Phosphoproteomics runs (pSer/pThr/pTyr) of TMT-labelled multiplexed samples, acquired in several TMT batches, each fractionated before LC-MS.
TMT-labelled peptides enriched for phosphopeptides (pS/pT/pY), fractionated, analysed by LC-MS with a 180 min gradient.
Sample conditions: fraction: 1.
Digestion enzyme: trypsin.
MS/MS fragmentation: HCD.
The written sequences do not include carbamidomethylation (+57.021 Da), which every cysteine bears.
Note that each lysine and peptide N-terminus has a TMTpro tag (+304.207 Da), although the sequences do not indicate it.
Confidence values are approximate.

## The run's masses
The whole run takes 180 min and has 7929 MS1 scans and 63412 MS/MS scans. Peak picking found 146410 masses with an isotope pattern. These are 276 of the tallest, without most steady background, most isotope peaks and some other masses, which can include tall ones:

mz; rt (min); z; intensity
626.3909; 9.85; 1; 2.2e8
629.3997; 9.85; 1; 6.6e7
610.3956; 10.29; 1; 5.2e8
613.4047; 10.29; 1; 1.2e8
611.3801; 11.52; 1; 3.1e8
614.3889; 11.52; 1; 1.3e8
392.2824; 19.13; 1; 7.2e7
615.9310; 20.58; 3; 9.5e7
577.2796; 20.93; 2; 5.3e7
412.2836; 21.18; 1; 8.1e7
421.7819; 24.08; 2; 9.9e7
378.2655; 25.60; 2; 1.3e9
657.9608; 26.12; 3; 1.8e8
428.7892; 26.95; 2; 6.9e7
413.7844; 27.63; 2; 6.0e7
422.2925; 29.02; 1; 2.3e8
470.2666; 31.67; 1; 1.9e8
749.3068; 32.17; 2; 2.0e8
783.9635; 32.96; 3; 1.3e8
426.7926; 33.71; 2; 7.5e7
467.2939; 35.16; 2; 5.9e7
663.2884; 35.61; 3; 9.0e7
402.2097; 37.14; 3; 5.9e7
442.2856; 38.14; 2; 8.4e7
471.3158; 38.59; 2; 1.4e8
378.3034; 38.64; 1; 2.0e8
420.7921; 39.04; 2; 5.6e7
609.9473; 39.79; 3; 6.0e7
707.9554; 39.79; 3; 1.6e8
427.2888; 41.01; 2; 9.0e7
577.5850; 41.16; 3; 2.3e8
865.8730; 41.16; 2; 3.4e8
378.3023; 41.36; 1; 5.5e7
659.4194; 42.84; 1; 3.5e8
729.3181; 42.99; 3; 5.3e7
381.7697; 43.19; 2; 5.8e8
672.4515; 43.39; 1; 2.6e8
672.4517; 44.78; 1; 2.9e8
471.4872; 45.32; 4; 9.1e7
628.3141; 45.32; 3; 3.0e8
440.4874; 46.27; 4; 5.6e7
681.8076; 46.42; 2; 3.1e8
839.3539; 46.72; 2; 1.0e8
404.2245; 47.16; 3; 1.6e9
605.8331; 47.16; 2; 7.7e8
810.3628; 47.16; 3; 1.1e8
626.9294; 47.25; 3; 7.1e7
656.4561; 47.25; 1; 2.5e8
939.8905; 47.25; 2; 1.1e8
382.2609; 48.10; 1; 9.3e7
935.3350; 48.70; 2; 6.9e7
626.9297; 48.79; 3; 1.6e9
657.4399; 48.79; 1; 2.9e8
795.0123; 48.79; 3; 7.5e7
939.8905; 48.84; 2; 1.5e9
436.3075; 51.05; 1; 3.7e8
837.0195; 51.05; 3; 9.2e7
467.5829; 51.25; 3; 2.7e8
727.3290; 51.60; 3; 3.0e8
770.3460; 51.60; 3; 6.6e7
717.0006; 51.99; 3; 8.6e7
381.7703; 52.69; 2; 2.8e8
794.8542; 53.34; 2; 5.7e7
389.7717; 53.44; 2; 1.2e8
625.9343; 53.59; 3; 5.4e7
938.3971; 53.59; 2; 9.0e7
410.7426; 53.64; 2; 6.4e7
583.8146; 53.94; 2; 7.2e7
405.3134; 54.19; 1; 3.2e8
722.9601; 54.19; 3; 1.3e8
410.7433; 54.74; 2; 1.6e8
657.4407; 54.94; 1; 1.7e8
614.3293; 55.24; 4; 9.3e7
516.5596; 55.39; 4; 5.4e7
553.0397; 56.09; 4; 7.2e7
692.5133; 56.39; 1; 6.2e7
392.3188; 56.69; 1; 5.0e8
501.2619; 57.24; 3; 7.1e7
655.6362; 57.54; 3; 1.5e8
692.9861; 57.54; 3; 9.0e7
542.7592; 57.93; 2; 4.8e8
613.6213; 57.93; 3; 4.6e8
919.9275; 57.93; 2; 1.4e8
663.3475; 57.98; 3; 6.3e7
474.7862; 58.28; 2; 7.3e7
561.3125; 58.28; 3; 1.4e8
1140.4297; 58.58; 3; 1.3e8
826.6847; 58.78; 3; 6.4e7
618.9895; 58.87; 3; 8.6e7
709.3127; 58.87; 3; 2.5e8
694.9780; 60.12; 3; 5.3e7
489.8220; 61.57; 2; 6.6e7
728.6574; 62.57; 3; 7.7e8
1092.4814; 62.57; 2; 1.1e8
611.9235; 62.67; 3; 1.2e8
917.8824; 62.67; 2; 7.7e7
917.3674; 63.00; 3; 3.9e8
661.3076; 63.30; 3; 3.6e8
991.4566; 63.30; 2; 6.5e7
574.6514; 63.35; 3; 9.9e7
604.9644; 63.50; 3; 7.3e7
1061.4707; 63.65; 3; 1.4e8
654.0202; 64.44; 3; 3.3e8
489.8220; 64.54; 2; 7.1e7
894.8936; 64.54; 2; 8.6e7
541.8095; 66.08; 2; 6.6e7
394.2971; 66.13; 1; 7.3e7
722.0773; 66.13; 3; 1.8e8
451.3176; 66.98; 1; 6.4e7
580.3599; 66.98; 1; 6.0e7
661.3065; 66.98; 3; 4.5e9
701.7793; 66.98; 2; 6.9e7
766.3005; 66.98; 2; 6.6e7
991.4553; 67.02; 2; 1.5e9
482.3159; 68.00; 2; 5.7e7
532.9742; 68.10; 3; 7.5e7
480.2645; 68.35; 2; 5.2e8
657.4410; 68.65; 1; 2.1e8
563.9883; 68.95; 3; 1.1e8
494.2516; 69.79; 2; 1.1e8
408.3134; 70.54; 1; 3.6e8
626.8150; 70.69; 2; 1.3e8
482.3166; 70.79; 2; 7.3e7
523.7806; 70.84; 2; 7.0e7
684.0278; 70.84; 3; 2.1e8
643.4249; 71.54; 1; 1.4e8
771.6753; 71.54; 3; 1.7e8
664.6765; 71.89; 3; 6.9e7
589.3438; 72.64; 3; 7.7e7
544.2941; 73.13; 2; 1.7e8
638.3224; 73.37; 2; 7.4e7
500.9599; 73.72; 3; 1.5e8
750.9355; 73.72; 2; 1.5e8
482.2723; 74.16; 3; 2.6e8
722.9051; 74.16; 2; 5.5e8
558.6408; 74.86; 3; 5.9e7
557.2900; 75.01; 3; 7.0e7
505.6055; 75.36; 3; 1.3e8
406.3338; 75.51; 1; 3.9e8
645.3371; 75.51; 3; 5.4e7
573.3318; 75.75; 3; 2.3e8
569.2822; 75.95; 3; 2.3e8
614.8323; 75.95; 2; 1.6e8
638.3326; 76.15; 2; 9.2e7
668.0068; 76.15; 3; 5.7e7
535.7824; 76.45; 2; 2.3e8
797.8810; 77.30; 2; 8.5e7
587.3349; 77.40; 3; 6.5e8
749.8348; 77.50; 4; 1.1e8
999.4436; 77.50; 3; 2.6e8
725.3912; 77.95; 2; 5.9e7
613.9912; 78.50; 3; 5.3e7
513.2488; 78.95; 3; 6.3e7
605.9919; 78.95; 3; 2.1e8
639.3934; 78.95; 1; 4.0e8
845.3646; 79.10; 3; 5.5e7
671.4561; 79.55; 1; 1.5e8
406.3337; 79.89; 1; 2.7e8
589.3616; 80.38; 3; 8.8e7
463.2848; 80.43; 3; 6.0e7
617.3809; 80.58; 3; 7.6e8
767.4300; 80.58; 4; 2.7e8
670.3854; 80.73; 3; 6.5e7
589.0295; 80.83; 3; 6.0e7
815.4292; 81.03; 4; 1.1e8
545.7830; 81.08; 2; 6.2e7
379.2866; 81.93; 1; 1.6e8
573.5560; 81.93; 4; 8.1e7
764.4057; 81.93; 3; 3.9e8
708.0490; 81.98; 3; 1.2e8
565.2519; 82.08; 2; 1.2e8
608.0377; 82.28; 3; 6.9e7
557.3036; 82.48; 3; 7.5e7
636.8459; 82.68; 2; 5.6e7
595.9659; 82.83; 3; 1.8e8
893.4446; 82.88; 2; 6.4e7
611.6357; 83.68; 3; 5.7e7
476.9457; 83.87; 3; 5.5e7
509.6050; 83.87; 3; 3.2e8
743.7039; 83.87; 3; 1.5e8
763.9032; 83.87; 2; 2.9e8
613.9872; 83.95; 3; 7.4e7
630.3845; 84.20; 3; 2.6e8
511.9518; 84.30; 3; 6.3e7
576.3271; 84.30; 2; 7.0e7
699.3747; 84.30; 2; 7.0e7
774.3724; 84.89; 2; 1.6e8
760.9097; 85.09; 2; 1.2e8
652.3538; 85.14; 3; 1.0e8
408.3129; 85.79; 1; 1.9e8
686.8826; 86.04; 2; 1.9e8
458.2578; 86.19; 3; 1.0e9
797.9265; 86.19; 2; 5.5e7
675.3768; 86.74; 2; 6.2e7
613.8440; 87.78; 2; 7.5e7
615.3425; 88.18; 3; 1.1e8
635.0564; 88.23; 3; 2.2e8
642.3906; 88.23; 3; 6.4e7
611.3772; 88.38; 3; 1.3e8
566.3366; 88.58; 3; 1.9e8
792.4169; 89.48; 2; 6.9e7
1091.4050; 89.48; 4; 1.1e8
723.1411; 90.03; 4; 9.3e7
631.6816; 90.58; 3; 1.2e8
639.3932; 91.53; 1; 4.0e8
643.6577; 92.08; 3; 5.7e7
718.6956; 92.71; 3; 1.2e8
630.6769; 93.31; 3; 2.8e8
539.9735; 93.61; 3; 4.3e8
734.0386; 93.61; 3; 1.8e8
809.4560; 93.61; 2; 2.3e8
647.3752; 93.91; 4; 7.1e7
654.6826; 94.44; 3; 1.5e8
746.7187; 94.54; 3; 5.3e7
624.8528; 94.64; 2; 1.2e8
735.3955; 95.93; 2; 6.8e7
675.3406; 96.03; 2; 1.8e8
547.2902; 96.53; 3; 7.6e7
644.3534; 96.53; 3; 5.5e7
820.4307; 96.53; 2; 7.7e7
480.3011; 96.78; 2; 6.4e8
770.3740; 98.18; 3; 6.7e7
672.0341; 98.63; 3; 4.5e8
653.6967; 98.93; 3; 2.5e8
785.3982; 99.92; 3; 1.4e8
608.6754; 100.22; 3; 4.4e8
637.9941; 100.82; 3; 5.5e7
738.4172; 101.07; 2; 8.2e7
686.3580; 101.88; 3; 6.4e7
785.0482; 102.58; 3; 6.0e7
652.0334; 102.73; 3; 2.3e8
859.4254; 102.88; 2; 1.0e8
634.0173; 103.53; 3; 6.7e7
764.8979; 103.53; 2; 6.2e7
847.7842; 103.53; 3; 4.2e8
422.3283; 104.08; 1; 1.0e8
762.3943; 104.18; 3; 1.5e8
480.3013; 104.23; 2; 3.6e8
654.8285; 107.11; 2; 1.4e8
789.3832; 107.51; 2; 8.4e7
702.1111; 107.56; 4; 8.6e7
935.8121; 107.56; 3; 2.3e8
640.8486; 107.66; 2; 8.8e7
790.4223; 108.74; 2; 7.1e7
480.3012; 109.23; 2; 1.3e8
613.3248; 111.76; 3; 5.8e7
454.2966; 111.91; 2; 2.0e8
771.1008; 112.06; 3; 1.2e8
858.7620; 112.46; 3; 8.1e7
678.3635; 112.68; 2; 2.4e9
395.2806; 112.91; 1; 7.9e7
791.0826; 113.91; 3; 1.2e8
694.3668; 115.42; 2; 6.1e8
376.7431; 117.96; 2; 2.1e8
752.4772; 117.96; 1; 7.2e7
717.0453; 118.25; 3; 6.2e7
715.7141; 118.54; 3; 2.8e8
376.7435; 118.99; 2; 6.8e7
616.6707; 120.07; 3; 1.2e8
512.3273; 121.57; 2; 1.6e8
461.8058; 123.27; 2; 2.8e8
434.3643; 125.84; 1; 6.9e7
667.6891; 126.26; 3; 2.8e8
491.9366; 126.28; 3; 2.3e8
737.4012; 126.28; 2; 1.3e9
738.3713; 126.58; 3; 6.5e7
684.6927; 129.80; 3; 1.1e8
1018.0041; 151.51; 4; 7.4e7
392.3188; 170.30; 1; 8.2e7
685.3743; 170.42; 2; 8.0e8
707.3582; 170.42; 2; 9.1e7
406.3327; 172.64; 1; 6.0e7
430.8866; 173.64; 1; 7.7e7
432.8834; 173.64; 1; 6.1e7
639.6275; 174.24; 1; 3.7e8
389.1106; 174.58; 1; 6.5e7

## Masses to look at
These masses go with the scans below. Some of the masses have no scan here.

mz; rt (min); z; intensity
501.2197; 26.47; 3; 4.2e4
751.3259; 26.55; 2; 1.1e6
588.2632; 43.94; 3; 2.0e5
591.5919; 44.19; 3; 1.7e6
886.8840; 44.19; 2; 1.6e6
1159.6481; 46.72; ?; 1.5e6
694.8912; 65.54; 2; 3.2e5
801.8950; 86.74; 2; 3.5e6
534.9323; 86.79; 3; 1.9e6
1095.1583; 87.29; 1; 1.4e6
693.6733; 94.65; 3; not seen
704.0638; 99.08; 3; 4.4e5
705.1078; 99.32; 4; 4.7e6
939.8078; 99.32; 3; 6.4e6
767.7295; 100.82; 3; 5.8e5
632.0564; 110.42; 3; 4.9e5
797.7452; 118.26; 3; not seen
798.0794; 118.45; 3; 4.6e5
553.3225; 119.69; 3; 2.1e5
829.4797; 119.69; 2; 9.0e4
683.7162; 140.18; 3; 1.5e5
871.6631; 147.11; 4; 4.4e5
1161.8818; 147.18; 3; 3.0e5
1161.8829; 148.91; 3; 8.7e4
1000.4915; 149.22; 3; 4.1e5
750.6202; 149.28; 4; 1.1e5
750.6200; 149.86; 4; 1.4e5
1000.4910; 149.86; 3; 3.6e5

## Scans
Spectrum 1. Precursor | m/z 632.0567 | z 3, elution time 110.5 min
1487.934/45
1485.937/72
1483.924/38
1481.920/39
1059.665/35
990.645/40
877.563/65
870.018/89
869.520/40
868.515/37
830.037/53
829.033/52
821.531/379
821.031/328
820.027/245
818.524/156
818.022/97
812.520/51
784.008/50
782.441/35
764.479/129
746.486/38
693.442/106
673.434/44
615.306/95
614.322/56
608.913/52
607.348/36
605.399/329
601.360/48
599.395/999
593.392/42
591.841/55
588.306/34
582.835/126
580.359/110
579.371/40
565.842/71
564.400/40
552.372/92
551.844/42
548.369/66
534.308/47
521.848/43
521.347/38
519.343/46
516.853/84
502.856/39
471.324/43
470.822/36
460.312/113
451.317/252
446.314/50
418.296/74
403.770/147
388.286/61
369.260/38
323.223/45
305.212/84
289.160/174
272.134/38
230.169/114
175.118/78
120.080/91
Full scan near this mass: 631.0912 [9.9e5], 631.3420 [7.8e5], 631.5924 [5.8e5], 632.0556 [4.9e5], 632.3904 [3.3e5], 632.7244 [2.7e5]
Best match: KS(ph)LLALEK - very strong, 99%
Identified fragments: 451.317 [y1], 580.359 [y2], 693.442 [y3], 764.479 [y4], 877.563 [y5], 990.645 [y6], 369.260 [b1++], 565.842 [b4++], 601.360 [b5++], 1059.665 [y7-H3PO4], 403.770 [b2-H3PO4++], 460.312 [b3-H3PO4++], 516.853 [b4-H3PO4++], 552.372 [b5-H3PO4++], 608.913 [b6-H3PO4++], 673.434 [b7-H3PO4++], 599.395 [precursor-H3PO4+++], 305.212 [tag ion]

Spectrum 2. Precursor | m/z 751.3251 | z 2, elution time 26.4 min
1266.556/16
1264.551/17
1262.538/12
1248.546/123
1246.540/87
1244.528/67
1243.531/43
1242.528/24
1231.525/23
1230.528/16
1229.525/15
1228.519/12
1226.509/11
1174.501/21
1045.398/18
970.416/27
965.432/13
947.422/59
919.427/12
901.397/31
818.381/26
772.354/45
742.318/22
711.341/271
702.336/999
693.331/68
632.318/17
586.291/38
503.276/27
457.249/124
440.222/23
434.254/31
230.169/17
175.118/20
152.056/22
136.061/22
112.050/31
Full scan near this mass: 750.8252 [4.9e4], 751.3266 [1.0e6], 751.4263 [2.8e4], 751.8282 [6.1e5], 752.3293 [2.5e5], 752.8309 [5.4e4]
Best match: ES(ph)EGEEPAGGR - very strong, 99%
Identified fragments: 175.118 [y1], 457.249 [y5], 586.291 [y6], 772.354 [y8], 901.397 [y9], 434.254 [b1], 1045.398 [b6], 440.222 [y5-NH3], 970.416 [y10-H3PO4], 503.276 [b2-H3PO4], 632.318 [b3-H3PO4], 818.381 [b5-H3PO4], 947.422 [b6-H3PO4], 702.336 [precursor-H3PO4++], 742.318 [precursor-H2O++]

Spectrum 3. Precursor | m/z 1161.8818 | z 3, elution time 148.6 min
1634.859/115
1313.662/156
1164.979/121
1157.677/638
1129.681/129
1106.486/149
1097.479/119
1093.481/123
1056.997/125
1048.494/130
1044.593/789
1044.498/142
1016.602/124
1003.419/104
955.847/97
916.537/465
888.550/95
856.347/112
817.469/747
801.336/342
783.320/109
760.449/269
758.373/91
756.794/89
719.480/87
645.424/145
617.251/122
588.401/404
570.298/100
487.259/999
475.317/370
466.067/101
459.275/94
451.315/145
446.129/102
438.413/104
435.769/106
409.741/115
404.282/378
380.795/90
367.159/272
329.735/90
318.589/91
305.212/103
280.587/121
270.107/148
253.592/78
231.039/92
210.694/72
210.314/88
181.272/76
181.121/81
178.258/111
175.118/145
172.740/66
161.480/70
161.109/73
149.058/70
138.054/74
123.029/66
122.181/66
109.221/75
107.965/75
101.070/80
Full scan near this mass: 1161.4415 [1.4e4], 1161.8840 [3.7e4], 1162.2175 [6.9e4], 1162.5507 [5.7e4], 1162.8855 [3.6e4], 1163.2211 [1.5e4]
Best match: VALGDGVQLPPGDYSTT(ph)PGGTLFSTT(ph)PGGTR - very weak, 25% / VALGDGVQLPPGDY(ph)STTPGGTLFSTT(ph)PGGTR - very weak, 20% / VALGDGVQLPPGDYSTTPGGT(ph)LFSTT(ph)PGGTR - very weak, 15% / VALGDGVQLPPGDYS(ph)TTPGGTLFSTT(ph)PGGTR - very weak, 15% / something unlisted - very weak, 25%
Identified fragments for the leading candidate: 175.118 [y1], 487.259 [y5], 856.347 [y8], 1003.419 [y9], 404.282 [b1], 475.317 [b2], 588.401 [b3], 645.424 [b4], 760.449 [b5], 817.469 [b6], 916.537 [b7], 1044.593 [b8], 1157.677 [b9], 570.298 [y6-H3PO4], 758.373 [y8-H3PO4], 1016.602 [a8], 1129.681 [a9], 270.107 [int(PGD)], 367.159 [int(PPGD)], 617.251 [int(PPGDYS)], 101.070 [Imm-Q], 305.212 [tag ion]

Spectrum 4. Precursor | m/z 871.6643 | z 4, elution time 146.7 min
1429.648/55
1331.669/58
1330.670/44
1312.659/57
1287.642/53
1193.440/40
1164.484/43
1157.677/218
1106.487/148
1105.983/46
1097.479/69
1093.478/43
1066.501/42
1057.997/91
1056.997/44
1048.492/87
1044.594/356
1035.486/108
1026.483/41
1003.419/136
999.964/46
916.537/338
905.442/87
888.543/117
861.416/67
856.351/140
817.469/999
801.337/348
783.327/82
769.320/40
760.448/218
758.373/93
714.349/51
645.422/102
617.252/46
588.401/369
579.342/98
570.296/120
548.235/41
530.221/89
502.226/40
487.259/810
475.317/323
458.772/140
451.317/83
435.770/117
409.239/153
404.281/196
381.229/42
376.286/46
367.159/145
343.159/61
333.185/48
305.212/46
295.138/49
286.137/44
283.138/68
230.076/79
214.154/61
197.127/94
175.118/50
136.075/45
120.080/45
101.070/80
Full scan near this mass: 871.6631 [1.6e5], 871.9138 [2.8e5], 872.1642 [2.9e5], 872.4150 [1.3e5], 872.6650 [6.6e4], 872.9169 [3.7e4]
Best match: VALGDGVQLPPGDYSTT(ph)PGGTLFSTT(ph)PGGTR - weak, 55% / VALGDGVQLPPGDYS(ph)TTPGGTLFSTT(ph)PGGTR - very weak, 15% / VALGDGVQLPPGDYST(ph)TPGGTLFSTT(ph)PGGTR - very weak, 10% / VALGDGVQLPPGDY(ph)STTPGGTLFSTT(ph)PGGTR - very weak, 10%
Identified fragments for the leading candidate: 175.118 [y1], 333.185 [y3], 487.259 [y5], 769.320 [y7], 856.351 [y8], 1003.419 [y9], 404.281 [b1], 475.317 [b2], 588.401 [b3], 645.422 [b4], 760.448 [b5], 817.469 [b6], 916.537 [b7], 1044.594 [b8], 1157.677 [b9], 570.296 [y6-H3PO4], 758.373 [y8-H3PO4], 905.442 [y9-H3PO4], 1330.670 [y14-H3PO4], 376.286 [a1], 888.543 [a7], 230.076 [int(GDG)], 286.137 [int(LGD)], 343.159 [int(LGDG)], 367.159 [int(PPGD)], 530.221 [int(PPGDY)], 617.252 [int(PPGDYS)], 101.070 [Imm-Q], 120.080 [Imm-F], 136.075 [Imm-Y], 305.212 [tag ion], 1331.669 [y14-H3PO4 isotope]

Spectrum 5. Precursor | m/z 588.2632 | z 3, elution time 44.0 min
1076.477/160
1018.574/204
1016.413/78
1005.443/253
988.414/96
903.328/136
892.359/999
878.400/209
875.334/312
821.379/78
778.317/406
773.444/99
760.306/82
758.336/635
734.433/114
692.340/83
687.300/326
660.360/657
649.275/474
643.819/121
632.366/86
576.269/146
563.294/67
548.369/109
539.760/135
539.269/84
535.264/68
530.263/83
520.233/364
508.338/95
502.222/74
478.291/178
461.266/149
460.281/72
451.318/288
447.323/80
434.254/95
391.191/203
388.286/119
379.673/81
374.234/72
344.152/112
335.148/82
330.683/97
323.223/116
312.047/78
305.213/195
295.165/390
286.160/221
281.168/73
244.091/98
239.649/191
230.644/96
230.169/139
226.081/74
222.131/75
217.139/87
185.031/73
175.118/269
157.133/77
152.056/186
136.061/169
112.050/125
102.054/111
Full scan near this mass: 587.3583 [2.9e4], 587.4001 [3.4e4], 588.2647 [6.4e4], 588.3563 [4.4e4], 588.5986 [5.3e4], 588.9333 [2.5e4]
Best match: S(ph)SQALNEEESER - moderate, 75% / SS(ph)QALNEEESER - very weak, 20%
Identified fragments for the leading candidate: 175.118 [y1], 391.191 [y3], 520.233 [y4], 649.275 [y5], 778.317 [y6], 892.359 [y7], 1005.443 [y8], 1076.477 [y9], 687.300 [b3], 758.336 [b4], 502.222 [y4-H2O], 760.306 [y6-H2O], 875.334 [y7-NH3], 988.414 [y8-NH3], 461.266 [b2-H3PO4], 660.360 [b4-H3PO4], 773.444 [b5-H3PO4], 226.081 [int(NE-H2O)], 244.091 [int(NE)], 102.054 [Imm-E], 305.213 [tag ion]

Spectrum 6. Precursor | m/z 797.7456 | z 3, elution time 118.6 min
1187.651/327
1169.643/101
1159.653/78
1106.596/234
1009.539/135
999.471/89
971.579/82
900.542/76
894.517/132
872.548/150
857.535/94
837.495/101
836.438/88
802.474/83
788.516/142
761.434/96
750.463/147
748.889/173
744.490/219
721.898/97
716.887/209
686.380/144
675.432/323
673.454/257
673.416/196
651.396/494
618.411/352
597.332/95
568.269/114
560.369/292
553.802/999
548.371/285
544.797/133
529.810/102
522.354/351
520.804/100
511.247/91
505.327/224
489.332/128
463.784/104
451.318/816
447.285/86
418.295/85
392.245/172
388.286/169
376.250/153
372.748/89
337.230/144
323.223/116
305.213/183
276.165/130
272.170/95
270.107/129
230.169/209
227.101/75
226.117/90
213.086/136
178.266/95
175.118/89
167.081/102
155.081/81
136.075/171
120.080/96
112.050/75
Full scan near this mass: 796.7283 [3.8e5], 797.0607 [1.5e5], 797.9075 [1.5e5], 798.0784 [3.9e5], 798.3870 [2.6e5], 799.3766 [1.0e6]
Best match: SLLGLS(ph)NSEPN(deam)GSVEAK - strong, 90%
Identified fragments: 451.318 [y1], 522.354 [y2], 651.396 [y3], 750.463 [y4], 837.495 [y5], 894.517 [y6], 1009.539 [y7], 1106.596 [y8], 553.802 [y8++], 392.245 [b1], 505.327 [b2], 618.411 [b3], 675.432 [b4], 788.516 [b5], 544.797 [y8-H2O++], 857.535 [b6-H3PO4], 971.579 [b7-H3PO4], 1187.651 [b9-H3PO4], 213.086 [int(PN(deam))], 227.101 [int(EP)], 270.107 [int(PN(deam)G)], 305.213 [tag ion]

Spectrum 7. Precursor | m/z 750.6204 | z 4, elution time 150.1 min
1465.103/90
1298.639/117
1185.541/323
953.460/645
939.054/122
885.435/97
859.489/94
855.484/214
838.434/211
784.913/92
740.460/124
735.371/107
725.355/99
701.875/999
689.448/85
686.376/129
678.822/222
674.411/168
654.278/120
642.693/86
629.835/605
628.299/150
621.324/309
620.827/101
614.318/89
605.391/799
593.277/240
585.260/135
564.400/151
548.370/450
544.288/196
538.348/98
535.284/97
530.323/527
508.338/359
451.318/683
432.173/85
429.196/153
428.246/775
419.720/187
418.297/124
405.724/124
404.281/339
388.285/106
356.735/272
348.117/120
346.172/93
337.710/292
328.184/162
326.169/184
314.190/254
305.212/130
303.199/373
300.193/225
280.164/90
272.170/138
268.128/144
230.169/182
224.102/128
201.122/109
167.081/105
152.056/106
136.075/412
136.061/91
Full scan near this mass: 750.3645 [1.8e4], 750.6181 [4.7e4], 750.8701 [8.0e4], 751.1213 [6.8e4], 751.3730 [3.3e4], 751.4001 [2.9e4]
Best match: VGS(ph)PLDYSLVDLPSTNGQS(ph)PGK - very strong, 99%
Identified fragments: 451.318 [y1], 508.338 [y2], 605.391 [y3], 303.199 [y3++], 678.822 [y10++], 735.371 [y11++], 404.281 [b1], 628.299 [b3], 725.355 [b4], 838.434 [b5], 953.460 [b6], 674.411 [y4-H3PO4], 337.710 [y4-H3PO4++], 859.489 [y6-H3PO4], 629.835 [y10-H3PO4++], 686.376 [y11-H3PO4++], 530.323 [b3-H3PO4], 740.460 [b5-H3PO4], 855.484 [b6-H3PO4], 1185.541 [b8-H2O], 1298.639 [b9-H2O], 201.122 [int(SL)], 326.169 [int(PLD)], 328.184 [int(LVD)], 585.260 [int(PSTNGQ)], 136.075 [Imm-Y], 305.212 [tag ion]

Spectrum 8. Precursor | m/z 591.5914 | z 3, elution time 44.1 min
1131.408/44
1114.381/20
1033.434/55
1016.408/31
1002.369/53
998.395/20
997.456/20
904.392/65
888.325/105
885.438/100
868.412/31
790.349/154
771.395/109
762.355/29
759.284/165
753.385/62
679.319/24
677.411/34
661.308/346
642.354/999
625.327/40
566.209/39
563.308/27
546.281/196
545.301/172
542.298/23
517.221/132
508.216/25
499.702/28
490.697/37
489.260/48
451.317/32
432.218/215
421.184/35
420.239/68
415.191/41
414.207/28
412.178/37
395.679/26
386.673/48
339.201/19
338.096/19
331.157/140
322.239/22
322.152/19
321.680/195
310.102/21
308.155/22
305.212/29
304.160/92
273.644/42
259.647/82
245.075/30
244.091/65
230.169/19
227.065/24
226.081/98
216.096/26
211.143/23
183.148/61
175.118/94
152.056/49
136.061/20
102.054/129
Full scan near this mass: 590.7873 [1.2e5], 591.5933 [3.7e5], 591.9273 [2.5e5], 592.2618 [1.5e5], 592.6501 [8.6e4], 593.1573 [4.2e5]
Best match: DS(ph)GDENEPIQER - very strong, 99%
Identified fragments: 175.118 [y1], 304.160 [y2], 432.218 [y3], 545.301 [y4], 642.354 [y5], 321.680 [y5++], 771.395 [y6], 885.438 [y7], 420.239 [b1], 759.284 [b4], 888.325 [b5], 1002.369 [b6], 1131.408 [b7], 414.207 [y3-H2O], 415.191 [y3-NH3], 625.327 [y5-NH3], 753.385 [y6-H2O], 868.412 [y7-NH3], 997.456 [y8-NH3], 489.260 [b2-H3PO4], 546.281 [b3-H3PO4], 661.308 [b4-H3PO4], 790.349 [b5-H3PO4], 904.392 [b6-H3PO4], 1033.434 [b7-H3PO4], 1114.381 [b7-NH3], 183.148 [int(PI-CO)], 211.143 [int(PI)], 216.096 [int(EN-CO)], 226.081 [int(EN-H2O)], 227.065 [int(DE-H2O)], 244.091 [int(EN)], 245.075 [int(DE)], 339.201 [int(PIQ)], 102.054 [Imm-E], 305.212 [tag ion]

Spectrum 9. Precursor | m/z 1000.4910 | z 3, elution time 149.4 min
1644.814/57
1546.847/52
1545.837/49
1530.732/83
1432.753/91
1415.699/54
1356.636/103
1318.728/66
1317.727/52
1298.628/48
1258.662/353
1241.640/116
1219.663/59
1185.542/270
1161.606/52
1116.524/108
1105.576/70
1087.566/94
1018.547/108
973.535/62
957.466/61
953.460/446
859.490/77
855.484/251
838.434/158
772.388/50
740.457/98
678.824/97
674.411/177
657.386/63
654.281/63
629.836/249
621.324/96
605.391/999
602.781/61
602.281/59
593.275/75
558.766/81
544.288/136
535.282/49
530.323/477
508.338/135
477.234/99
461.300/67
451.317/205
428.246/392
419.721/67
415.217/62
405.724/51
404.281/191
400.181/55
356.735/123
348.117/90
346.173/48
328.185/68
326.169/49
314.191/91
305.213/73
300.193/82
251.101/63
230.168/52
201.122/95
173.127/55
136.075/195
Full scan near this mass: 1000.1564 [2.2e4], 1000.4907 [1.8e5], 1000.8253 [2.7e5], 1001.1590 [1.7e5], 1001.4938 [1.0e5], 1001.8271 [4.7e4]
The same neutral mass as scan 7, at another charge. The peaks in common include that scan's b1, b5, b6, y1, y2, y3 and y10++.
Best match: VGS(ph)PLDYSLVDLPSTNGQS(ph)PGK - very strong, 99%
Identified fragments: 451.317 [y1], 508.338 [y2], 605.391 [y3], 772.388 [y4], 957.466 [y6], 1356.636 [y10], 678.824 [y10++], 404.281 [b1], 461.300 [b2], 838.434 [b5], 953.460 [b6], 1116.524 [b7], 1415.699 [b10], 1530.732 [b11], 674.411 [y4-H3PO4], 859.490 [y6-H3PO4], 973.535 [y7-H3PO4], 1161.606 [y9-H3PO4], 1258.662 [y10-H3PO4], 629.836 [y10-H3PO4++], 530.323 [b3-H3PO4], 740.457 [b5-H3PO4], 855.484 [b6-H3PO4], 1018.547 [b7-H3PO4], 1105.576 [b8-H3PO4], 1185.542 [b8-H2O], 1298.628 [b9-H2O], 1317.727 [b10-H3PO4], 1432.753 [b11-H3PO4], 1545.837 [b12-H3PO4], 173.127 [int(SL-CO)], 201.122 [int(SL)], 251.101 [int(YS)], 326.169 [int(PLD)], 328.185 [int(LVD)], 400.181 [int(PSTN)], 415.217 [int(SLVD)], 136.075 [Imm-Y], 305.213 [tag ion], 1318.728 [b10-H3PO4 isotope], 1546.847 [b12-H3PO4 isotope]

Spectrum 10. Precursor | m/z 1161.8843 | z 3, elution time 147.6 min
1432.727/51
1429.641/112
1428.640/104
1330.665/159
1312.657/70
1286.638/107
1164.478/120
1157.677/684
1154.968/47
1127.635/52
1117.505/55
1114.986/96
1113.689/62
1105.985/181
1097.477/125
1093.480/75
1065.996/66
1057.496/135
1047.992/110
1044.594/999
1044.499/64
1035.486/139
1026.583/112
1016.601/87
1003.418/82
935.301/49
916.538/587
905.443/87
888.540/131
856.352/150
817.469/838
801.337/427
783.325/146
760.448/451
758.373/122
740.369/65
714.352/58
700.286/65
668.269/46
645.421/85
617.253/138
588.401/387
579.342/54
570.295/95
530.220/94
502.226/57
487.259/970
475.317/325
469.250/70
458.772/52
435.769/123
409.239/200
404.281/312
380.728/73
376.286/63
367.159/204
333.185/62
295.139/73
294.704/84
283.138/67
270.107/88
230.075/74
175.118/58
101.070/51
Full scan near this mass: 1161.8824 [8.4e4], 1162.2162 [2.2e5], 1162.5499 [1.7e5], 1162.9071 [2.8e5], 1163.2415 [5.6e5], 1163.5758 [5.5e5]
Best match: VALGDGVQLPPGDYSTT(ph)PGGTLFSTT(ph)PGGTR - weak, 45% / VALGDGVQLPPGDYS(ph)TTPGGTLFSTT(ph)PGGTR - very weak, 20% / VALGDGVQLPPGDY(ph)STTPGGTLFSTT(ph)PGGTR - very weak, 20% / VALGDGVQLPPGDYST(ph)TPGGTLFSTT(ph)PGGTR - very weak, 10%
Identified fragments for the leading candidate: 175.118 [y1], 333.185 [y3], 487.259 [y5], 668.269 [y6], 856.352 [y8], 1003.418 [y9], 1428.640 [y14], 404.281 [b1], 475.317 [b2], 588.401 [b3], 645.421 [b4], 760.448 [b5], 817.469 [b6], 916.538 [b7], 1044.594 [b8], 1157.677 [b9], 469.250 [y5-H2O], 570.295 [y6-H3PO4], 758.373 [y8-H3PO4], 905.443 [y9-H3PO4], 1330.665 [y14-H3PO4], 1114.986 [y22-H3PO4++], 1154.968 [y22-H2O++], 1026.583 [b8-H2O], 376.286 [a1], 888.540 [a7], 1016.601 [a8], 230.075 [int(GDG)], 270.107 [int(PGD)], 367.159 [int(PPGD)], 530.220 [int(PPGDY)], 617.253 [int(PPGDYS)], 101.070 [Imm-Q], 1429.641 [y14 isotope]

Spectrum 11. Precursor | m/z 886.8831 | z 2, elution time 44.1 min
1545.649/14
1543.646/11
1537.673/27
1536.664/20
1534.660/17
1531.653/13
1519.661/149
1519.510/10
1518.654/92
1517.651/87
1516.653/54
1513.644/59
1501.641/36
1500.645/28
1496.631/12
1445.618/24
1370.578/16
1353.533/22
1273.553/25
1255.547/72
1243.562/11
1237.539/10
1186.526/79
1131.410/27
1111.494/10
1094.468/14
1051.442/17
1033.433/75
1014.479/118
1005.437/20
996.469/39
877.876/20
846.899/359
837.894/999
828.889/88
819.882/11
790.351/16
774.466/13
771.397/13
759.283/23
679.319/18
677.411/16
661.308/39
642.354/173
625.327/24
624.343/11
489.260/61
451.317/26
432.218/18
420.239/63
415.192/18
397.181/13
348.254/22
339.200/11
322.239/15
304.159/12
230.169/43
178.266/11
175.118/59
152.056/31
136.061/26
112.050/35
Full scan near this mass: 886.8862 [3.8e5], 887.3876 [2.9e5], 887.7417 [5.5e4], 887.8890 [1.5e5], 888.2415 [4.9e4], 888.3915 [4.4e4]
Same neutral mass as scan 8, in a different charge state and at about the same time. Shared peaks include that scan's b1, b4, b7, y1, y2, y3, y5 and y6.
Best match: DS(ph)GDENEPIQER - very strong, 99%
Identified fragments: 175.118 [y1], 304.159 [y2], 432.218 [y3], 642.354 [y5], 771.397 [y6], 1014.479 [y8], 1186.526 [y10], 1353.533 [y11], 420.239 [b1], 759.283 [b4], 1131.410 [b7], 415.192 [y3-NH3], 624.343 [y5-H2O], 625.327 [y5-NH3], 996.469 [y8-H2O], 1111.494 [y9-H2O], 1255.547 [y11-H3PO4], 489.260 [b2-H3PO4], 661.308 [b4-H3PO4], 790.351 [b5-H3PO4], 1033.433 [b7-H3PO4], 1243.562 [b9-H3PO4], 837.894 [precursor-H3PO4++], 877.876 [precursor-H2O++], 339.200 [int(PIQ)]

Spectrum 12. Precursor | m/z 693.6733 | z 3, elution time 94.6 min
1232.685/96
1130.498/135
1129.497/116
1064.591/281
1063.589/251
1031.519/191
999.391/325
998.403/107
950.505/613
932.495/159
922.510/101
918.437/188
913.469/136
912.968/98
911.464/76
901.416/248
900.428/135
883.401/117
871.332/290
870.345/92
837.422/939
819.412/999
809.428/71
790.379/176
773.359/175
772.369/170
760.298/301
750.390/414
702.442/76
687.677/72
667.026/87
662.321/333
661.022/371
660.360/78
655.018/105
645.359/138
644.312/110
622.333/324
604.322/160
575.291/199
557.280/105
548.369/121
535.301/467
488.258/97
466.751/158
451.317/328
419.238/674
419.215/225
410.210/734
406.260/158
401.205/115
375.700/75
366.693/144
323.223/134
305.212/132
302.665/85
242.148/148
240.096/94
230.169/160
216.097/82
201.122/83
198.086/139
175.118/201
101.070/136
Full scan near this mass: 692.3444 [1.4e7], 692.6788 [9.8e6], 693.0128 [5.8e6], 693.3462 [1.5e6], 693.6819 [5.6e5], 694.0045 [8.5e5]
Best match: TESQSLLQQSSS(ph)PFR - very strong, 98%
Identified fragments: 175.118 [y1], 419.238 [y3], 760.298 [y6], 1129.497 [y9], 406.260 [b1], 535.301 [b2], 622.333 [b3], 750.390 [b4], 837.422 [b5], 950.505 [b6], 1063.589 [b7], 488.258 [y4-H3PO4], 575.291 [y5-H3PO4], 662.321 [y6-H3PO4], 790.379 [y7-H3PO4], 870.345 [y7-H2O], 871.332 [y7-NH3], 918.437 [y8-H3PO4], 998.403 [y8-H2O], 999.391 [y8-NH3], 1031.519 [y9-H3PO4], 604.322 [b3-H2O], 819.412 [b5-H2O], 932.495 [b6-H2O], 809.428 [a5], 922.510 [a6], 198.086 [int(SQ-H2O)], 201.122 [int(SL)], 216.097 [int(SQ)], 242.148 [int(LQ)], 101.070 [Imm-Q], 305.212 [tag ion], 1064.591 [b7 isotope], 1130.498 [y9 isotope]

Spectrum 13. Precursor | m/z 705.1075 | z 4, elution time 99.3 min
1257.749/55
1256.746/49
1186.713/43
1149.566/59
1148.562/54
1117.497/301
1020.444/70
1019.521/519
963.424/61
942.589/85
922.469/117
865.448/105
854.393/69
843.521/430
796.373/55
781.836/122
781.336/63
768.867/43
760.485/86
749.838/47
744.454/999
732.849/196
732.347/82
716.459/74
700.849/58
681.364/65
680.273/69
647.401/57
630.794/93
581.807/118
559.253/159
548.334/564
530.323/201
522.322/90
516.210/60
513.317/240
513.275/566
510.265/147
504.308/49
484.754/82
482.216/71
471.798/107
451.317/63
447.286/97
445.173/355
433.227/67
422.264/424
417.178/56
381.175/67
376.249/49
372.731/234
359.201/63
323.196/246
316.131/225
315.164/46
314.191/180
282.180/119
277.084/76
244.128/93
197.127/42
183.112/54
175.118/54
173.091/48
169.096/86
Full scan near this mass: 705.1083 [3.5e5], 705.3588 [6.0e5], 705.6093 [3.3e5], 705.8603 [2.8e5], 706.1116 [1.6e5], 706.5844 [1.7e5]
Best match: AATPVVVTAAAPAM(ox)EPGPSVS(ph)PGPSR - very strong, 98%
Identified fragments: 175.118 [y1], 359.201 [y3], 513.275 [y5], 680.273 [y6], 963.424 [y9], 482.216 [y9++], 1020.444 [y10], 1117.497 [y11], 559.253 [y11++], 781.336 [y15++], 376.249 [b1], 447.286 [b2], 548.334 [b3], 744.454 [b5], 843.521 [b6], 942.589 [b7], 1256.746 [b11], 681.364 [y7-H3PO4], 865.448 [y9-H3PO4], 433.227 [y9-H3PO4++], 922.469 [y10-H3PO4], 1019.521 [y11-H3PO4], 510.265 [y11-H3PO4++], 1148.562 [y12-H3PO4], 732.347 [y15-H3PO4++], 530.323 [b3-H2O], 716.459 [a5], 700.849 [precursor-NH3++++], 169.096 [int(AP)], 173.091 [int(AT)], 197.127 [int(PV)], 244.128 [int(TAA)], 277.084 [int(M(ox)E)], 315.164 [int(TAAA)], 316.131 [int(PAM(ox))], 381.175 [int(EPGP)], 445.173 [int(PAM(ox)E)], 1149.566 [y12-H3PO4 isotope], 1257.749 [b11 isotope]

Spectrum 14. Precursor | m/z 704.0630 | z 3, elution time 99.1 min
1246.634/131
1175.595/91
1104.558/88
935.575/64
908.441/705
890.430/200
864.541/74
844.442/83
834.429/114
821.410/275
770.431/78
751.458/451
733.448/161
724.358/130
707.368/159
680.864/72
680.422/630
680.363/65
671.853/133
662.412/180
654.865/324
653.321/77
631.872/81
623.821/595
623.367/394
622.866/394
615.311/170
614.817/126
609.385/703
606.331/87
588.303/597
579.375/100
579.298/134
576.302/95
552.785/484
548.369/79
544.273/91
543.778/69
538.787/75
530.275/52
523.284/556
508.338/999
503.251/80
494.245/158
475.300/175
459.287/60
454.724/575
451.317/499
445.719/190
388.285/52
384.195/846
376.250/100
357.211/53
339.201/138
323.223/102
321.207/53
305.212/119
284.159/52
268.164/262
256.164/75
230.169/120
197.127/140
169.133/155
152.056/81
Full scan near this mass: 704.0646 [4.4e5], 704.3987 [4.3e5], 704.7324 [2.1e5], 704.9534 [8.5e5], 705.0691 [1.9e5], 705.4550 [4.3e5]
Best match: AM(ox)PSNSPVAALAATGK - very strong, 99%
Identified fragments: 451.317 [y1], 508.338 [y2], 609.385 [y3], 680.422 [y4], 751.458 [y5], 864.541 [y6], 935.575 [y7], 376.250 [b1], 523.284 [b2], 707.368 [b4], 821.410 [b5], 908.441 [b6], 1104.558 [b8], 1175.595 [b9], 1246.634 [b10], 662.412 [y4-H2O], 733.448 [y5-H2O], 459.287 [y7-H2O++], 844.442 [b6-CH4SO], 890.430 [b6-H2O], 169.133 [int(PV-CO)], 197.127 [int(PV)], 256.164 [int(AAL)], 268.164 [int(PVA)], 284.159 [int(SPV)], 339.201 [int(PVAA)], 357.211 [int(LAAT)], 305.212 [tag ion]

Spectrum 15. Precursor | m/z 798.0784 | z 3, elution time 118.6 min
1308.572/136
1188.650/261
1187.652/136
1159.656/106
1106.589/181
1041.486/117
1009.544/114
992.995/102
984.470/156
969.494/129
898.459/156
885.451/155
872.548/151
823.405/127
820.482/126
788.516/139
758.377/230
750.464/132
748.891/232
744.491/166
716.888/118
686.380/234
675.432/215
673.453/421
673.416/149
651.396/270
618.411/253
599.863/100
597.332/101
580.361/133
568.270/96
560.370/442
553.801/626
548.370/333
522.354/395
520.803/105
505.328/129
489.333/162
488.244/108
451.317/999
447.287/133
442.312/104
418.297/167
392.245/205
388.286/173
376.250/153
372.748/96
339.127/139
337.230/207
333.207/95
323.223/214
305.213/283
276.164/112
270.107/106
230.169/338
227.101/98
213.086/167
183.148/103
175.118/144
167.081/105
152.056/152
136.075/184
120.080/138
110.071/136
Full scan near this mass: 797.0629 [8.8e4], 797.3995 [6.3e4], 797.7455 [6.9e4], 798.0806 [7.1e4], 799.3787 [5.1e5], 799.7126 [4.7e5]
Best match: SLLGLS(ph)NSEPN(deam)GSVEAK as its M+1 isotope - strong, 90%
Identified fragments: 451.317 [y1], 522.354 [y2], 651.396 [y3], 750.464 [y4], 1009.544 [y7], 1106.589 [y8], 553.801 [y8++], 392.245 [b1], 505.328 [b2], 618.411 [b3], 675.432 [b4], 788.516 [b5], 1187.652 [b9-H3PO4], 270.107 [int(PN(deam)G)], 305.213 [tag ion], 1188.650 [b9-H3PO4 isotope]

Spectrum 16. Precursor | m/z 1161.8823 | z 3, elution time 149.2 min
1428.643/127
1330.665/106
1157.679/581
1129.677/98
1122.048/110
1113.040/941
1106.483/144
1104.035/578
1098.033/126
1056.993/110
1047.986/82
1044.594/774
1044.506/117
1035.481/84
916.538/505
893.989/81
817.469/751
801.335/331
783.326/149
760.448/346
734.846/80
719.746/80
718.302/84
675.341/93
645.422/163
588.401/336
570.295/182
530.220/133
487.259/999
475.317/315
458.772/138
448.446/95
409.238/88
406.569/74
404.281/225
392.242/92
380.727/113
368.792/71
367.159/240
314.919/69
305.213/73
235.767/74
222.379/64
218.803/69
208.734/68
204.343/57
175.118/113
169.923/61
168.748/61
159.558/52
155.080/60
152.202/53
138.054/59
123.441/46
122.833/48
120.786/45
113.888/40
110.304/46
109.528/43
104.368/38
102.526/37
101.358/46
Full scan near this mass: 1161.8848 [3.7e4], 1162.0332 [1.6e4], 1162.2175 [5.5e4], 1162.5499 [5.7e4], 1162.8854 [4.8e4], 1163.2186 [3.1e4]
Best match: VALGDGVQLPPGDYSTT(ph)PGGTLFSTT(ph)PGGTR - weak, 50% / VALGDGVQLPPGDYS(ph)TTPGGTLFSTT(ph)PGGTR - very weak, 15% / VALGDGVQLPPGDY(ph)STTPGGTLFSTT(ph)PGGTR - very weak, 10% / VALGDGVQLPPGDYST(ph)TPGGTLFSTT(ph)PGGTR - very weak, 10% / something unlisted - very weak, 15%
Identified fragments for the leading candidate: 175.118 [y1], 487.259 [y5], 1428.643 [y14], 404.281 [b1], 475.317 [b2], 588.401 [b3], 645.422 [b4], 760.448 [b5], 817.469 [b6], 916.538 [b7], 1044.594 [b8], 1157.679 [b9], 570.295 [y6-H3PO4], 1330.665 [y14-H3PO4], 1129.677 [a9], 155.080 [int(PG)], 367.159 [int(PPGD)], 530.220 [int(PPGDY)], 305.213 [tag ion]

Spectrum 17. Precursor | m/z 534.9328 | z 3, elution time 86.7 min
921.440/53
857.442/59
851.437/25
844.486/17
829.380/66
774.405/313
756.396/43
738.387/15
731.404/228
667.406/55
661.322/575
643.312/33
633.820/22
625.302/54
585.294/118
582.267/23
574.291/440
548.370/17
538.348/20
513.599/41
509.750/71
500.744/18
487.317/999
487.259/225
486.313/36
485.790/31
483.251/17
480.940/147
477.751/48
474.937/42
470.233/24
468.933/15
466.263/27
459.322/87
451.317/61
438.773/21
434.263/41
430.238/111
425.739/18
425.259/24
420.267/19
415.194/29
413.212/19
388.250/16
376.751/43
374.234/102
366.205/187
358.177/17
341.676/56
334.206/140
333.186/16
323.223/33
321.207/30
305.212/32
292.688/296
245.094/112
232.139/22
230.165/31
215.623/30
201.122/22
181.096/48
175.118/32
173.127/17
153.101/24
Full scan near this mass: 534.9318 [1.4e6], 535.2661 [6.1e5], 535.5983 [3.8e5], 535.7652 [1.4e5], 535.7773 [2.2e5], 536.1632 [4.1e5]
Best match: S(ph)LPM(ox)LSSGPTGR - very strong, 99%
Identified fragments: 175.118 [y1], 232.139 [y2], 333.186 [y3], 430.238 [y4], 215.623 [y4++], 487.259 [y5], 574.291 [y6], 661.322 [y7], 774.405 [y8], 921.440 [y9], 509.750 [y10++], 585.294 [b2], 829.380 [b4], 413.212 [y4-NH3], 470.233 [y5-NH3], 643.312 [y7-H2O], 756.396 [y8-H2O], 857.442 [y9-CH4SO], 477.751 [y10-CH4SO++], 500.744 [y10-H2O++], 487.317 [b2-H3PO4], 731.404 [b4-H3PO4], 844.486 [b5-H3PO4], 513.599 [precursor-CH4SO+++], 173.127 [int(LS-CO)], 201.122 [int(LS)], 245.094 [int(PM(ox))], 358.177 [int(LPM(ox))], 305.212 [tag ion]

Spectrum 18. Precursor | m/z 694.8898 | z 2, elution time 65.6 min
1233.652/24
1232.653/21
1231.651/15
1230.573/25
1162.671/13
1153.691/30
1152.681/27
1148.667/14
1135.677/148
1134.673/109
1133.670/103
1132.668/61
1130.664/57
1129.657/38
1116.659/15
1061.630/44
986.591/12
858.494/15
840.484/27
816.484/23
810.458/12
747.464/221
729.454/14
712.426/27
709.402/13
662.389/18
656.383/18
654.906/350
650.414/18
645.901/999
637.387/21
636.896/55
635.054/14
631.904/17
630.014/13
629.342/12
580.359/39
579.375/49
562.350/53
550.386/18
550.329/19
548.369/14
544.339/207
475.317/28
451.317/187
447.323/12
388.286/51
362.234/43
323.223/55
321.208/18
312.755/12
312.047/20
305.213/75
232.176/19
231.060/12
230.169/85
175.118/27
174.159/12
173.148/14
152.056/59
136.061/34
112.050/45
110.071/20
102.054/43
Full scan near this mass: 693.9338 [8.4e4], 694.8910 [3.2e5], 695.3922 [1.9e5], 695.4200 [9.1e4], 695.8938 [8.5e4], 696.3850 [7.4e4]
Best match: GLS(ph)PAQK - very strong, 99%
Identified fragments: 451.317 [y1], 579.375 [y2], 650.414 [y3], 747.464 [y4], 362.234 [b1], 475.317 [b2], 562.350 [y2-NH3], 729.454 [y4-H2O], 816.484 [y5-H3PO4], 544.339 [b3-H3PO4], 712.426 [b5-H3PO4], 840.484 [b6-H3PO4], 447.323 [a2], 645.901 [precursor-H3PO4++], 305.213 [tag ion]

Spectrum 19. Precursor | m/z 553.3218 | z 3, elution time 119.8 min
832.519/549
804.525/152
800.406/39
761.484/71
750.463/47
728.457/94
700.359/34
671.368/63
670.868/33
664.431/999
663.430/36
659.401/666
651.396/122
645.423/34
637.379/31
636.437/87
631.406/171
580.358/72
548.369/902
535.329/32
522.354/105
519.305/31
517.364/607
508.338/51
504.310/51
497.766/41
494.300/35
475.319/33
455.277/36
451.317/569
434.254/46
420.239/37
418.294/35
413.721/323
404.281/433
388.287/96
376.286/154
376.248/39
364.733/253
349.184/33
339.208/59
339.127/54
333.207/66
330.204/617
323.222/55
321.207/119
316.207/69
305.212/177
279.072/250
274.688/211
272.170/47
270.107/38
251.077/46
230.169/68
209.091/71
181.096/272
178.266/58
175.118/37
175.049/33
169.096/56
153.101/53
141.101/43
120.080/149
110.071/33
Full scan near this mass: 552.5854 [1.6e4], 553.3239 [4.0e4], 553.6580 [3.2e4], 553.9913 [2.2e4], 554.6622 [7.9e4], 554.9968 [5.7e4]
Best match: VIFPAPT(ph)PK - very strong, 99%
Identified fragments: 451.317 [y1], 548.369 [y2], 274.688 [y2++], 413.721 [y4++], 497.766 [y6++], 404.281 [b1], 517.364 [b2], 664.431 [b3], 761.484 [b4], 832.519 [b5], 631.406 [y3-H3PO4], 316.207 [y3-H3PO4++], 728.457 [y4-H3PO4], 364.733 [y4-H3PO4++], 376.286 [a1], 636.437 [a3], 804.525 [a5], 141.101 [int(PA-CO)], 169.096 [int(PA)], 251.077 [int(PT(ph)-CO)], 279.072 [int(PT(ph))], 120.080 [Imm-F], 305.212 [tag ion]

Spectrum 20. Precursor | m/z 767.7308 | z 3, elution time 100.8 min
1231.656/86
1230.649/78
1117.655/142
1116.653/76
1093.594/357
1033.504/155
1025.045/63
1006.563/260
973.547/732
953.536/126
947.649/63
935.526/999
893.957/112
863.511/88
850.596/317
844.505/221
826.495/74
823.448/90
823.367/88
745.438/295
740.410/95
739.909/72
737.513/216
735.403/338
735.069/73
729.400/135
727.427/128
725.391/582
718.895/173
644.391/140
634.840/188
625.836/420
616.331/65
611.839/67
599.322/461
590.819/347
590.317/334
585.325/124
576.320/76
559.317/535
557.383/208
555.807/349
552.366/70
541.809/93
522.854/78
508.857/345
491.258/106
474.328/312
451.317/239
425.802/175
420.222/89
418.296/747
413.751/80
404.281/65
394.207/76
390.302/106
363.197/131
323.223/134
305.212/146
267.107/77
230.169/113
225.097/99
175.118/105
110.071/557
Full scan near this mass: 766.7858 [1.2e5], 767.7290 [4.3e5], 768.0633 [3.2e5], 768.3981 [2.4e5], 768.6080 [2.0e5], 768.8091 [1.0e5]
Best match: LPETVEHSAPLPS(ph)PVSTR - very strong, 98%
Identified fragments: 175.118 [y1], 363.197 [y3], 559.317 [y5], 823.367 [y7], 1033.504 [y9], 418.296 [b1], 644.391 [b3], 745.438 [b4], 844.505 [b5], 973.547 [b6], 555.807 [b7++], 599.322 [b8++], 634.840 [b9++], 739.909 [b11++], 725.391 [y7-H3PO4], 935.526 [y9-H3PO4], 1006.563 [y10-H3PO4], 1093.594 [y11-H3PO4], 1230.649 [y12-H3PO4], 727.427 [b4-H2O], 826.495 [b5-H2O], 590.317 [b8-H2O++], 625.836 [b9-H2O++], 390.302 [a1], 735.069 [precursor-H3PO4+++], 225.097 [int(HS)], 267.107 [int(EH)], 110.071 [Imm-H], 305.212 [tag ion], 590.819 [b8-H2O++ isotope], 740.410 [b11++ isotope], 1231.656 [y12-H3PO4 isotope]

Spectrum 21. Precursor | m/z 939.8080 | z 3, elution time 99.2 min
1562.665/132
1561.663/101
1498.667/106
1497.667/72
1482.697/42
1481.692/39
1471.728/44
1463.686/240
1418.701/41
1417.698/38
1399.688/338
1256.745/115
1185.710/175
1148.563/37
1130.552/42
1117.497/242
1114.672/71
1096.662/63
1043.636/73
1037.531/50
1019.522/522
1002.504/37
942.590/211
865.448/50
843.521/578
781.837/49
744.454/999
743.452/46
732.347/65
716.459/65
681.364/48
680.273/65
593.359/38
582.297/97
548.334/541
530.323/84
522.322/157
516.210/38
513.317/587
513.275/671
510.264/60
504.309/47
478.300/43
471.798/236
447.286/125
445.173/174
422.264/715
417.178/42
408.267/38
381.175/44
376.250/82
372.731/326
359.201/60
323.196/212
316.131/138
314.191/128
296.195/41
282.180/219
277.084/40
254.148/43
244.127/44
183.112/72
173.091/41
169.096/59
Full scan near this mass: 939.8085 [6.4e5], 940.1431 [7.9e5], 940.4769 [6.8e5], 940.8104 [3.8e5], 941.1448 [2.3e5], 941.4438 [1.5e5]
Same neutral mass as scan 13, in a different charge state and at about the same time. The peaks in common include that scan's b5, b6, b7, b11, y3, y5, y6 and y11.
Best match: AATPVVVTAAAPAM(ox)EPGPSVS(ph)PGPSR - very strong, 99%
Identified fragments: 359.201 [y3], 513.275 [y5], 680.273 [y6], 1117.497 [y11], 1561.663 [y15], 376.250 [b1], 447.286 [b2], 548.334 [b3], 744.454 [b5], 843.521 [b6], 942.590 [b7], 1043.636 [b8], 1114.672 [b9], 1185.710 [b10], 1256.745 [b11], 582.297 [y6-H3PO4], 681.364 [y7-H3PO4], 865.448 [y9-H3PO4], 1019.522 [y11-H3PO4], 510.264 [y11-H3PO4++], 1148.563 [y12-H3PO4], 1463.686 [y15-H3PO4], 1497.667 [y15-CH4SO], 732.347 [y15-H3PO4++], 530.323 [b3-H2O], 1096.662 [b9-H2O], 716.459 [a5], 169.096 [int(AP)], 173.091 [int(AT)], 244.127 [int(TAA)], 277.084 [int(M(ox)E)], 296.195 [int(PVV)], 316.131 [int(PAM(ox))], 381.175 [int(EPGP)], 445.173 [int(PAM(ox)E)], 1498.667 [y15-CH4SO isotope], 1562.665 [y15 isotope]

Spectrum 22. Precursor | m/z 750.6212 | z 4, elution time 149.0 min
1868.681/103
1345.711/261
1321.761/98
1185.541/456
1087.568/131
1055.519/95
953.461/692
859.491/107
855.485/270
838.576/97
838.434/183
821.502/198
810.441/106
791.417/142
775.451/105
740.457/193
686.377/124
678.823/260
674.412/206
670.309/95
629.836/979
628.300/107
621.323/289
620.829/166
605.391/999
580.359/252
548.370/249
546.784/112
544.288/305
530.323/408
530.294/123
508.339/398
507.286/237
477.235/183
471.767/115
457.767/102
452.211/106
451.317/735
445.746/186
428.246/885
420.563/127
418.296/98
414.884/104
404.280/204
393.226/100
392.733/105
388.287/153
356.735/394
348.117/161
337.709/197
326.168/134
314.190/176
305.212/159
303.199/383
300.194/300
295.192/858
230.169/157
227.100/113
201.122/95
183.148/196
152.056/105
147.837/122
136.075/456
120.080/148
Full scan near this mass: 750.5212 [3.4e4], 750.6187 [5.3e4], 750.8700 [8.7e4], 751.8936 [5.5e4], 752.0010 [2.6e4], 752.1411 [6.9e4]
The same precursor as scan 7. The peaks in common include that scan's b3, b5, b6, y1, y2, y3, y3++ and y10++.
Best match: VGS(ph)PLDYSLVDLPSTNGQS(ph)PGK - very strong, 99%
Identified fragments: 451.317 [y1], 508.339 [y2], 605.391 [y3], 303.199 [y3++], 678.823 [y10++], 404.280 [b1], 628.300 [b3], 838.434 [b5], 953.461 [b6], 674.412 [y4-H3PO4], 337.709 [y4-H3PO4++], 859.491 [y6-H3PO4], 629.836 [y10-H3PO4++], 670.309 [y10-NH3++], 686.377 [y11-H3PO4++], 530.323 [b3-H3PO4], 740.457 [b5-H3PO4], 855.485 [b6-H3PO4], 1185.541 [b8-H2O], 810.441 [a5], 201.122 [int(SL)], 326.168 [int(PLD)], 136.075 [Imm-Y], 305.212 [tag ion]

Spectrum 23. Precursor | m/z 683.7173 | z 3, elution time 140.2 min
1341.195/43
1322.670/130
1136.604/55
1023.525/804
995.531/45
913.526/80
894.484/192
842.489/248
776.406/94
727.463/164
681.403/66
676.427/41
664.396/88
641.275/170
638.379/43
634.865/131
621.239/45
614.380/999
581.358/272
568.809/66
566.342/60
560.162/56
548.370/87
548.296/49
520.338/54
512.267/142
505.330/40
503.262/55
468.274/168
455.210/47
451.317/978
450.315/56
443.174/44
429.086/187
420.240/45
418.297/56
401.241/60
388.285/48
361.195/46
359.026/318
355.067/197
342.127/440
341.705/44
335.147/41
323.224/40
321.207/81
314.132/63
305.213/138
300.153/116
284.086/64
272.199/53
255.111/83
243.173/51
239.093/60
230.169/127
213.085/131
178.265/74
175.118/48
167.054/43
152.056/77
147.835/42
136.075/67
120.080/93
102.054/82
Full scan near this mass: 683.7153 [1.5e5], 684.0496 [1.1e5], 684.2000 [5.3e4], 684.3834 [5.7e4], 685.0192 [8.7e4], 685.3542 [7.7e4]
Best match: YITPDQ(deam)LADLYK - very strong, 99%
Identified fragments: 451.317 [y1], 614.380 [y2], 727.463 [y3], 842.489 [y4], 913.526 [y5], 468.274 [b1], 581.358 [b2], 894.484 [b5], 1023.525 [b6], 1136.604 [b7], 1322.670 [b9], 664.396 [b3-H2O], 995.531 [a6], 213.085 [int(PD)], 300.153 [int(LAD)], 314.132 [int(TPD)], 342.127 [int(PDQ(deam))], 443.174 [int(TPDQ(deam))], 455.210 [int(PDQ(deam)L)], 641.275 [int(PDQ(deam)LAD)], 136.075 [Imm-Y], 305.213 [tag ion]

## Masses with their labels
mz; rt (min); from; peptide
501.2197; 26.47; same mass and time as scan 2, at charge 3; ES(ph)EGEEPAGGR
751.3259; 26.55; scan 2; ES(ph)EGEEPAGGR
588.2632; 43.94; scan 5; S(ph)SQALNEEESER (site uncertain)
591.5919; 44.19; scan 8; DS(ph)GDENEPIQER
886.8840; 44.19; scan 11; DS(ph)GDENEPIQER
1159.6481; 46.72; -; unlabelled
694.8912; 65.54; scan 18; GLS(ph)PAQK
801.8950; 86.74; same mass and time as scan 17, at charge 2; S(ph)LPM(ox)LSSGPTGR
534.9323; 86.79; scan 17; S(ph)LPM(ox)LSSGPTGR
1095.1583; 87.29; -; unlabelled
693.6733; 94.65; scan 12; TESQSLLQQSSS(ph)PFR
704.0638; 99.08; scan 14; AM(ox)PSNSPVAALAATGK
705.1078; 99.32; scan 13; AATPVVVTAAAPAM(ox)EPGPSVS(ph)PGPSR
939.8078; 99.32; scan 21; AATPVVVTAAAPAM(ox)EPGPSVS(ph)PGPSR
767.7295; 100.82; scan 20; LPETVEHSAPLPS(ph)PVSTR
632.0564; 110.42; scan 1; KS(ph)LLALEK
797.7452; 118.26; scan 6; SLLGLS(ph)NSEPN(deam)GSVEAK
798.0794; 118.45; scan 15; SLLGLS(ph)NSEPN(deam)GSVEAK as its M+1 isotope
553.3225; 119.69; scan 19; VIFPAPT(ph)PK
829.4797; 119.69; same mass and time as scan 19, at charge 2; VIFPAPT(ph)PK
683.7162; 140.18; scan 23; YITPDQ(deam)LADLYK
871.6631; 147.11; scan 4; VALGDGVQLPPGDYSTT(ph)PGGTLFSTT(ph)PGGTR (site uncertain)
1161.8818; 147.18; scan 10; VALGDGVQLPPGDYSTT(ph)PGGTLFSTT(ph)PGGTR (site uncertain)
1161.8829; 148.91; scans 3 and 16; VALGDGVQLPPGDYSTT(ph)PGGTLFSTT(ph)PGGTR (site uncertain)
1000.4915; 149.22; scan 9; VGS(ph)PLDYSLVDLPSTNGQS(ph)PGK
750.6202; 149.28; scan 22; VGS(ph)PLDYSLVDLPSTNGQS(ph)PGK
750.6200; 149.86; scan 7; VGS(ph)PLDYSLVDLPSTNGQS(ph)PGK
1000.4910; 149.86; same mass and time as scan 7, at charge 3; VGS(ph)PLDYSLVDLPSTNGQS(ph)PGK